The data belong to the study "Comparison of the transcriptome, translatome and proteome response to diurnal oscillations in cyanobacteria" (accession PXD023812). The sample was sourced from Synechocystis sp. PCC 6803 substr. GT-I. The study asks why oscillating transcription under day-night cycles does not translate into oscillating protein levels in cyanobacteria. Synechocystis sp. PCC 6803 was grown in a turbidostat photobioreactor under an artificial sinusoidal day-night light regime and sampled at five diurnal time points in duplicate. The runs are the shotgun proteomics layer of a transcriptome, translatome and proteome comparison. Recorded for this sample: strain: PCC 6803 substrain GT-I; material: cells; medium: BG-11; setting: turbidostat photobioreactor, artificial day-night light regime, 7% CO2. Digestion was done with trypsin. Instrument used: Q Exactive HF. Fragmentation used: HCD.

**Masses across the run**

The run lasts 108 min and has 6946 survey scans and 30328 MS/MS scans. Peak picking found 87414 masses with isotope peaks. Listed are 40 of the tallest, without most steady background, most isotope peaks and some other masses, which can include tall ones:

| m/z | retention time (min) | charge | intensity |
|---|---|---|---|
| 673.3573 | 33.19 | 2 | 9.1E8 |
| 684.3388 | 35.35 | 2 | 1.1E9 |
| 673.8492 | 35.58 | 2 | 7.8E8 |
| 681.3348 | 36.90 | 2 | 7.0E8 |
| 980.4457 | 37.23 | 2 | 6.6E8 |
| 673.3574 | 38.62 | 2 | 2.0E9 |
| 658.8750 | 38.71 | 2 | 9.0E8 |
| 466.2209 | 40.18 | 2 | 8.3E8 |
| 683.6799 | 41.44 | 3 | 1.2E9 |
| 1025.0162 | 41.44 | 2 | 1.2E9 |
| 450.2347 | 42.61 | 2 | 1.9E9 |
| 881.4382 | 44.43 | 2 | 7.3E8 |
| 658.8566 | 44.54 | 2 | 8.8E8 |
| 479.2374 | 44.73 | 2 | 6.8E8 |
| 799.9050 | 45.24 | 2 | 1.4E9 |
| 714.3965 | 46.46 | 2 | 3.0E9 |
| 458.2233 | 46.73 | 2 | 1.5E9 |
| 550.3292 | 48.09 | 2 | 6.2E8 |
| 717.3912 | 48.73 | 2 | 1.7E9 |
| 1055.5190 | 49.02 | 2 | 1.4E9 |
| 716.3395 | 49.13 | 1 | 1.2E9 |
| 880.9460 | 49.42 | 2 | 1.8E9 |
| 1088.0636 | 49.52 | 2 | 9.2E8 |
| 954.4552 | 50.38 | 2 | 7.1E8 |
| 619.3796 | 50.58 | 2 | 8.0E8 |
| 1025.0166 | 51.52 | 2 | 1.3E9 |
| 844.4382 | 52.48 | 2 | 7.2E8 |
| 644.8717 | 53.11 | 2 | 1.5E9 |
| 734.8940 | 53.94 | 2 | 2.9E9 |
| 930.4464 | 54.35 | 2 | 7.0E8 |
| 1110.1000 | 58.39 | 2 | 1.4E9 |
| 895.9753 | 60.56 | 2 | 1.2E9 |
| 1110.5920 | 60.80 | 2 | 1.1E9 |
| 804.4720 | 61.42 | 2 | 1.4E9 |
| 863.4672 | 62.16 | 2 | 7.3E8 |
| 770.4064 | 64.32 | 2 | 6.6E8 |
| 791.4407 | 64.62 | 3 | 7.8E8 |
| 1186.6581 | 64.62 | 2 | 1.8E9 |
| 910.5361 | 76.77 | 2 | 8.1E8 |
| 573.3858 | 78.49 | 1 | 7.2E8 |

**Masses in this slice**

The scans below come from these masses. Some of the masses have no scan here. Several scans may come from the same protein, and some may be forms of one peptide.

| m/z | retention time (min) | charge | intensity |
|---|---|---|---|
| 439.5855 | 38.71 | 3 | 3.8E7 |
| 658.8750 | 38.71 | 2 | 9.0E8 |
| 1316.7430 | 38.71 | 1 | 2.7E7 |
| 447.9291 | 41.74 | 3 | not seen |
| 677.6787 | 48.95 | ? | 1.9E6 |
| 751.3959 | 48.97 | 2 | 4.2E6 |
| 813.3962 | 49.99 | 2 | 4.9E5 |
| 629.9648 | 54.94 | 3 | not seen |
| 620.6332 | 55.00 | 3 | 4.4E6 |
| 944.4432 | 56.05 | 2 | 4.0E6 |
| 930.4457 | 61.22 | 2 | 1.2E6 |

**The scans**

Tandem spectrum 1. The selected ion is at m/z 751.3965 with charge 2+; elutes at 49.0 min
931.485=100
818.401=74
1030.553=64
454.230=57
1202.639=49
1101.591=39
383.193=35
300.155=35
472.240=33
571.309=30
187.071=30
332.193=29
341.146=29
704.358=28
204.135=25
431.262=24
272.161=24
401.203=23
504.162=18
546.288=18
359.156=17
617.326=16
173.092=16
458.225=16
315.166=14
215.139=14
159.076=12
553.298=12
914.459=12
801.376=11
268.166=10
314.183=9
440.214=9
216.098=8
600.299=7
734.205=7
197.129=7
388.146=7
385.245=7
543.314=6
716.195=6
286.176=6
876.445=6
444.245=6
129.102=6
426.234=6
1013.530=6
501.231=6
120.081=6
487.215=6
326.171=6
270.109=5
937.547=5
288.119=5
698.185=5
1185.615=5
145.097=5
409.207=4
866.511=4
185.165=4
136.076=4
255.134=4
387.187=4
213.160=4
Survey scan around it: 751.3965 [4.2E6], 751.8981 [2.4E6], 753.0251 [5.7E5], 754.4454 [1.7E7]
Fragment matches: 129.102 [y1-H2O] | 145.097 [internal-TA-CO] | 159.076 [a2] | 173.092 [internal-TA] | 185.165 [internal-VI-CO] | 187.071 [b2] | 197.129 [internal-IT-H2O] | 204.135 [y2] | 213.160 [internal-VI] | 215.139 [internal-IT] | 268.166 [internal-AIT-H2O] | 272.161 [a3] | 286.176 [internal-AIT] | 300.155 [b3] | 314.183 [y3-H2O] | 315.166 [y3-NH3] | 332.193 [y3] | 383.193 [b4-H2O] | 385.245 [internal-ITAV] | 388.146 [internal-NSAD] | 401.203 [b4] | 431.262 [y4] | 444.245 [a5] | 454.230 [b5-H2O] | 472.240 [b5] | 543.314 [a6] | 546.288 [y5] | 553.298 [b6-H2O] | 571.309 [b6] | 600.299 [y6-NH3] | 617.326 [y6] | 704.358 [y7] | 801.376 [y8-NH3] | 818.401 [y8] | 914.459 [y9-NH3] | 931.485 [y9] | 1013.530 [y10-NH3] | 1030.553 [y10] | 1101.591 [y11] | 1185.615 [y12-NH3] | 1202.639 [y12]
Top hit: DAITAVINSADVQGK (0.99)
Source protein: Allophycocyanin beta chain (apcB, Q01952)

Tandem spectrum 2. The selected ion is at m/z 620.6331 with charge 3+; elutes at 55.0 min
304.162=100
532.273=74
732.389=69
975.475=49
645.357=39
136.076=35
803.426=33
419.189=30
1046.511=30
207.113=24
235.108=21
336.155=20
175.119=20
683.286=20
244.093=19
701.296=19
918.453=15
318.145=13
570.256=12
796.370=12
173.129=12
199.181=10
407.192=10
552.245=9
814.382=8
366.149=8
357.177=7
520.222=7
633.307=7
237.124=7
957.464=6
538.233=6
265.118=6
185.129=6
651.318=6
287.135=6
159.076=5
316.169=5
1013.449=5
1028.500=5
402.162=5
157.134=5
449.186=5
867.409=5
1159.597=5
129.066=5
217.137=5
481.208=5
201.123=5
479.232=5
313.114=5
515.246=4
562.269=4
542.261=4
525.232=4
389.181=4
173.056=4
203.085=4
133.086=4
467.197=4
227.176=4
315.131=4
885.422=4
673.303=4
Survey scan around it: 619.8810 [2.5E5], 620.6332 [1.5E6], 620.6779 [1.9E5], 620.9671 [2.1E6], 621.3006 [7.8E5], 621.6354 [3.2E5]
Fragment matches: 129.066 [internal-AG] | 136.076 [Y immonium] | 157.134 [internal-LA-CO] | 159.076 [internal-AS] | 173.056 [internal-GD] | 173.129 [internal-SI-CO] | 175.119 [y1] | 185.129 [internal-LA] | 199.181 [internal-IL-CO] | 201.123 [internal-SI] | 203.085 [internal-AM] | 207.113 [a2] | 227.176 [internal-IL] | 235.108 [b2] | 237.124 [internal-TY-CO] | 244.093 [internal-AGD] | 265.118 [internal-TY] | 287.135 [y2-NH3] | 304.162 [y2] | 315.131 [internal-AGDA] | 316.169 [internal-AML] | 318.145 [b3-H2O] | 336.155 [b3] | 357.177 [internal-LAGD] | 366.149 [internal-YAM] | 402.162 [y3-NH3] | 407.192 [internal-ATYA] | 419.189 [y3] | 467.197 [internal-TYAM] | 479.232 [y9-H2O++] | 481.208 [b4-H2O] | 515.246 [y4-NH3] | 532.273 [y4] | 542.261 [a5] | 552.245 [b5-H2O] | 570.256 [b5] | 645.357 [y5] | 673.303 [a6] | 683.286 [b6-H2O] | 701.296 [b6] | 732.389 [y6] | 796.370 [b7-H2O] | 803.426 [y7] | 814.382 [b7] | 867.409 [b8-H2O] | 885.422 [b8] | 918.453 [y8] | 957.464 [y9-H2O] | 975.475 [y9] | 1028.500 [y10-H2O] | 1046.511 [y10] | 1159.597 [y11]
Top hit: YATYAMLAGDASILDER (0.99)
Source protein: Allophycocyanin beta chain (apcB, Q01952)

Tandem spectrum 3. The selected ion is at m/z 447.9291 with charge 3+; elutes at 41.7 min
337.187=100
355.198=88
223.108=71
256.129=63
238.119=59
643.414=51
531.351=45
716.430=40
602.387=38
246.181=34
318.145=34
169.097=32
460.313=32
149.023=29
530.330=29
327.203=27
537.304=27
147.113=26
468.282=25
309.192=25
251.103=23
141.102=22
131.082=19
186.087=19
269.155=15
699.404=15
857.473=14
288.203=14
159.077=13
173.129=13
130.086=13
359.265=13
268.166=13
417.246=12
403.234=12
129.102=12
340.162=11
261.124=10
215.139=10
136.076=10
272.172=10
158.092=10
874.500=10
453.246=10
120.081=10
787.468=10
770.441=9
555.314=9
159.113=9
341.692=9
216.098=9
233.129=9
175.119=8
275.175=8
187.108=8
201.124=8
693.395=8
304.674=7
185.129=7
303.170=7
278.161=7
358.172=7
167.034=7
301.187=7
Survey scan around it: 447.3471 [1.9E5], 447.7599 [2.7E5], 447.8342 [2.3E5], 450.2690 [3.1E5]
Fragment matches: 129.102 [y1-H2O] | 130.086 [y1-NH3] | 131.082 [internal-AS-CO] | 141.102 [a2] | 147.113 [y1] | 158.092 [internal-AN-CO] | 159.077 [internal-AS] | 159.113 [internal-SV-CO] | 169.097 [b2] | 173.129 [internal-IS-CO] | 186.087 [internal-AN] | 187.108 [internal-SV] | 201.124 [internal-IS] | 215.139 [internal-TI] | 238.119 [b3-H2O] | 246.181 [y2] | 256.129 [b3] | 327.203 [a4] | 337.187 [b4-H2O] | 355.198 [b4] | 358.172 [internal-NAAT] | 359.265 [y3] | 460.313 [y4] | 468.282 [b5] | 531.351 [y5] | 537.304 [b6-H2O] | 555.314 [b6] | 602.387 [y6] | 699.404 [y7-NH3] | 716.430 [y7] | 770.441 [y8-NH3] | 787.468 [y8] | 857.473 [y9-NH3] | 874.500 [y9]
Top hit: [Delta:H(2)C(2)]-AASVISANAATIVK (0.90)
Source protein: Allophycocyanin beta chain (apcB, Q01952)

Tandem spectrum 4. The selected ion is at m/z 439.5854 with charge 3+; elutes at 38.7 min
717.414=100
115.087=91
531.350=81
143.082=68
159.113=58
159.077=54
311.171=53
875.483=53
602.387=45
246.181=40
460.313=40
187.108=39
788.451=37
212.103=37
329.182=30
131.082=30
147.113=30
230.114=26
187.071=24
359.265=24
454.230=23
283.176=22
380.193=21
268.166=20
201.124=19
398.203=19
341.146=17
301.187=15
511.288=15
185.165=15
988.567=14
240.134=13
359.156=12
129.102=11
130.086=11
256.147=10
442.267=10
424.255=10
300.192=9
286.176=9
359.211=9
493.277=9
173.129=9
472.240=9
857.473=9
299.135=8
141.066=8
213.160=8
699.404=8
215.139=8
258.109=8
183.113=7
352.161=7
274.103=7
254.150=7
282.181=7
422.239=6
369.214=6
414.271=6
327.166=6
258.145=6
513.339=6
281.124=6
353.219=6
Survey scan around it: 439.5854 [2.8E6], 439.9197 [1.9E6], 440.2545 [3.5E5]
Against scan 3, this peptide measures about 25.03 Da lighter. Shared peaks include scan 3's y1, y2, y3, y4, y5 and y6.
Fragment matches: 115.087 [a2] | 129.102 [y1-H2O] | 130.086 [y1-NH3] | 131.082 [internal-AS-CO] | 141.066 [internal-AS-H2O] | 143.082 [b2] | 147.113 [y1] | 159.077 [internal-AS] | 159.113 [internal-SV-CO] | 173.129 [internal-IS-CO] | 183.113 [internal-IS-H2O] | 185.165 [internal-VI-CO] | 187.071 [internal-AN[Deamidated]] | 187.108 [internal-SV] | 201.124 [internal-IS] | 212.103 [b3-H2O] | 213.160 [internal-VI] | 215.139 [internal-TI] | 230.114 [b3] | 240.134 [internal-ASV-H2O] | 246.181 [y2] | 258.109 [internal-AN[Deamidated]A] | 258.145 [internal-ASV] | 268.166 [internal-ATI-H2O] | 274.103 [internal-SAN[Deamidated]] | 282.181 [internal-SVI-H2O] | 286.176 [internal-ATI] | 300.192 [internal-SVI] | 301.187 [a4] | 311.171 [b4-H2O] | 329.182 [b4] | 359.156 [internal-N[Deamidated]AAT] | 359.211 [y7++] | 359.265 [y3] | 414.271 [a5] | 424.255 [b5-H2O] | 442.267 [b5] | 460.313 [y4] | 511.288 [b6-H2O] | 513.339 [y5-H2O] | 531.350 [y5] | 602.387 [y6] | 699.404 [y7-H2O] | 717.414 [y7] | 788.451 [y8] | 857.473 [y9-H2O] | 875.483 [y9] | 988.567 [y10]
Top hit: AASVISAN[Deamidated]AATIVK (0.99)
Source protein: Allophycocyanin beta chain (apcB, Q01952)

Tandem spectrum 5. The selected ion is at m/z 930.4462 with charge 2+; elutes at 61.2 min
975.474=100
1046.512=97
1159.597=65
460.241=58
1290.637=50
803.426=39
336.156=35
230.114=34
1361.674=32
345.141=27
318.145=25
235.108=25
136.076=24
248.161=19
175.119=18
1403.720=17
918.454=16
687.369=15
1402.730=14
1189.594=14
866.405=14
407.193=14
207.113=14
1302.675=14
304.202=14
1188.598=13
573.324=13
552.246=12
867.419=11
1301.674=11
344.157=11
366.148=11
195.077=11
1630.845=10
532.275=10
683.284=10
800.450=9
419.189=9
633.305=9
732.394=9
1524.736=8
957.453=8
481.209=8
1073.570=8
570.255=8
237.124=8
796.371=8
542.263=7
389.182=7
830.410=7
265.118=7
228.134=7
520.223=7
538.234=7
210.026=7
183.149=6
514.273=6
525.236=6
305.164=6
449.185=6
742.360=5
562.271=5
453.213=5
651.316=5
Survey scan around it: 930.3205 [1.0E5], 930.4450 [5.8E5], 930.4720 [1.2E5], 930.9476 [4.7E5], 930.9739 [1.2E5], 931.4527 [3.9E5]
The same neutral mass as scan 2, at another charge, but 6 min later. Recurring here: scan 2's y3, y4, y6, y7, y8, y9, y10 and y11.
Fragment matches: 136.076 [Y immonium] | 175.119 [y1] | 207.113 [a2] | 235.108 [b2] | 237.124 [internal-TY-CO] | 265.118 [internal-TY] | 318.145 [b3-H2O] | 336.156 [b3] | 366.148 [internal-YAM] | 407.193 [internal-ATYA] | 419.189 [y3] | 481.209 [b4-H2O] | 532.275 [y4] | 542.263 [a5] | 552.246 [b5-H2O] | 570.255 [b5] | 683.284 [b6-H2O] | 732.394 [y6] | 796.371 [b7-H2O] | 803.426 [y7] | 918.454 [y8] | 975.474 [y9] | 1046.512 [y10] | 1159.597 [y11] | 1290.637 [y12] | 1361.674 [y13] | 1524.736 [y14]
Top hit: YATYAMLAGDASILDER (0.99)
Source protein: Allophycocyanin beta chain (apcB, Q01952)

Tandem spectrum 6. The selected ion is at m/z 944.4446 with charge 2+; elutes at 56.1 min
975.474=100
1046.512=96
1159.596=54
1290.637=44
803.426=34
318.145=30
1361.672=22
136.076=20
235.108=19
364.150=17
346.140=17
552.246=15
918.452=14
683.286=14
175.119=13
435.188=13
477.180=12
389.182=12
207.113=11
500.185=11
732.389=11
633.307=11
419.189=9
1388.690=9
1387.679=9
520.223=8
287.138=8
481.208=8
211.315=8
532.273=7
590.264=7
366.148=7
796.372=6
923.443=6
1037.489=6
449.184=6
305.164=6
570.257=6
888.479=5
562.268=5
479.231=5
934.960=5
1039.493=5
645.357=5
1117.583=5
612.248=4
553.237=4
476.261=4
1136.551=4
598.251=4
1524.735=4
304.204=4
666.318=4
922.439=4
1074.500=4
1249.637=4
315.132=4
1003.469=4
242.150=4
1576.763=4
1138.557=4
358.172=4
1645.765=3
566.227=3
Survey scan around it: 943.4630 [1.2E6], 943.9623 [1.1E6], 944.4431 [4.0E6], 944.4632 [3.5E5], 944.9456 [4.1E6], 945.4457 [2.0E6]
Compared with scan 5, this peptide measures about 28.00 Da heavier. The peaks in common include that scan's y7, y8, y9, y10, y11, y12, y13 and y14. Moved by the same mass: that scan's b3 to 364.150, b5 to 598.251.
Fragment matches: 136.076 [Y immonium] | 175.119 [y1] | 207.113 [a2] | 235.108 [b2] | 242.150 [internal-LAG] | 287.138 [y2-NH3] | 315.132 [internal-AGDA] | 346.140 [b3-H2O] | 364.150 [b3] | 366.148 [internal-YAM] | 419.189 [y3] | 435.188 [internal-AT[Formyl]YA] | 479.231 [y9-H2O++] | 532.273 [y4] | 570.257 [a5] | 598.251 [b5] | 645.357 [y5] | 732.389 [y6] | 803.426 [y7] | 918.452 [y8] | 975.474 [y9] | 1046.512 [y10] | 1159.596 [y11] | 1290.637 [y12] | 1361.672 [y13] | 1524.735 [y14]
Top hit: YAT[Formyl]YAMLAGDASILDER (0.85)
Source protein: Allophycocyanin beta chain (apcB, Q01952)

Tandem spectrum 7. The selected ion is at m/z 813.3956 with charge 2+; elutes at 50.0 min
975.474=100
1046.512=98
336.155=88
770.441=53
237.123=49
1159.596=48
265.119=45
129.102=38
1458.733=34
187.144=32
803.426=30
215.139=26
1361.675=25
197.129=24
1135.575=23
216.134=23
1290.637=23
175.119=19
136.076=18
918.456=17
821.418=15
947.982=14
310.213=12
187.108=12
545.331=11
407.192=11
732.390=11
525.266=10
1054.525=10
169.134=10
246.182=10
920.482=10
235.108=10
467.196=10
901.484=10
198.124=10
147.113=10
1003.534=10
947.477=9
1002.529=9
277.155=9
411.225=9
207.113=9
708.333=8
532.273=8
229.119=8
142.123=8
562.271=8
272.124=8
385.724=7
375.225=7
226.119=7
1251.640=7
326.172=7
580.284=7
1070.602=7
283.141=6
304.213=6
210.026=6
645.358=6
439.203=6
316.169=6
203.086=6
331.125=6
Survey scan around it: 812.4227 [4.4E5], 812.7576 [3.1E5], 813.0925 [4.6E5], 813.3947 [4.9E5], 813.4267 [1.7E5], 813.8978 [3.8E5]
Relative to scan 2, the neutral mass is about 234.10 Da lighter. Shared peaks include that scan's y4, y5, y6, y7, y8, y9, y10 and y11. Shifted by that mass: scan 2's b5 to 336.155 (b3 here), b6 to 467.196 (b4 here), b7 to 580.284 (b5 here).
Fragment matches: 136.076 [Y immonium] | 175.119 [y1] | 203.086 [internal-AM] | 207.113 [internal-YA-CO] | 229.119 [internal-LD] | 235.108 [internal-YA] | 237.123 [a2] | 265.119 [b2] | 316.169 [internal-AML] | 331.125 [internal-GDAS] | 336.155 [b3] | 439.203 [a4] | 467.196 [b4] | 532.273 [y4] | 562.271 [b5-H2O] | 580.284 [b5] | 645.358 [y5] | 708.333 [b7] | 732.390 [y6] | 803.426 [y7] | 918.456 [y8] | 975.474 [y9] | 1046.512 [y10] | 1159.596 [y11] | 1290.637 [y12] | 1361.675 [y13]
Top hit: TYAMLAGDASILDER (0.99)
Source protein: Allophycocyanin beta chain (apcB, Q01952)

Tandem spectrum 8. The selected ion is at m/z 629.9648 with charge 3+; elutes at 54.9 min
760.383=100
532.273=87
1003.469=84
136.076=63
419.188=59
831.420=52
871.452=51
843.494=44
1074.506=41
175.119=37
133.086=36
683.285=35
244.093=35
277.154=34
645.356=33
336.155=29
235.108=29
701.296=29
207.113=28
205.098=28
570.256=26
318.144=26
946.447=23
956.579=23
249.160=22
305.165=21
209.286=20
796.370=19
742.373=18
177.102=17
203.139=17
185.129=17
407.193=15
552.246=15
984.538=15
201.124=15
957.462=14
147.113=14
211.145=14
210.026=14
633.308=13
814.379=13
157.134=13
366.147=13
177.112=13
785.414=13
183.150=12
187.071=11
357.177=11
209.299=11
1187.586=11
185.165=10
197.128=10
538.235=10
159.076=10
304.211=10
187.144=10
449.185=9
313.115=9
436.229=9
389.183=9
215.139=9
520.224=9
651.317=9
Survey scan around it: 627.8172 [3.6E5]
The same neutral mass as scan 6, in a different charge state. A modification may sit on another residue here, which would move the fragments between the two sites. The peaks in common include scan 6's b2, y1, y3, y4 and y5.
Fragment matches: 136.076 [Y immonium] | 157.134 [internal-LA-CO] | 159.076 [internal-DA-CO] | 175.119 [y1] | 185.129 [internal-LA] | 187.071 [internal-DA] | 207.113 [a2] | 235.108 [b2] | 244.093 [internal-AGD] | 318.144 [b3-H2O] | 336.155 [b3] | 357.177 [internal-LAGD] | 366.147 [internal-YAM] | 407.193 [internal-ATYA] | 419.188 [y3] | 532.273 [y4] | 552.246 [b5-H2O] | 570.256 [b5] | 645.356 [y5] | 683.285 [b6-H2O] | 701.296 [b6] | 742.373 [y6-H2O] | 760.383 [y6] | 796.370 [b7-H2O] | 814.379 [b7] | 831.420 [y7] | 946.447 [y8] | 1003.469 [y9] | 1074.506 [y10] | 1187.586 [y11]
Top hit: YATYAMLAGDAS[Formyl]ILDER (0.90)
Source protein: Allophycocyanin beta chain (apcB, Q01952)

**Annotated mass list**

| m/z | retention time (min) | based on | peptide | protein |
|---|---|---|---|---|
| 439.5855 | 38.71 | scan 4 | AASVISAN[Deamidated]AATIVK | apcB |
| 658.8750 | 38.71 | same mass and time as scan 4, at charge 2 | AASVISAN[Deamidated]AATIVK | apcB |
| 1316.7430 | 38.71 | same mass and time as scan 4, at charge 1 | AASVISAN[Deamidated]AATIVK | apcB |
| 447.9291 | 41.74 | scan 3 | [Delta:H(2)C(2)]-AASVISANAATIVK | apcB |
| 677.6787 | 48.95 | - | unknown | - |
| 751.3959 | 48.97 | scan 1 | DAITAVINSADVQGK | apcB |
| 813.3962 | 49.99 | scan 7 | TYAMLAGDASILDER | apcB |
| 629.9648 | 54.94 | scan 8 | YATYAMLAGDAS[Formyl]ILDER | apcB |
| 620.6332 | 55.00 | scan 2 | YATYAMLAGDASILDER | apcB |
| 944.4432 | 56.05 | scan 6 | YAT[Formyl]YAMLAGDASILDER | apcB |
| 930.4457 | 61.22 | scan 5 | YATYAMLAGDASILDER | apcB |

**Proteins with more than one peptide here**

- Scans 1, 2, 3, 4, 5, 6, 7 and 8: 4 peptides of Allophycocyanin beta chain (apcB, Q01952). These scans cover residues 3-17, 40-53 and 91-107 of its 161 residues.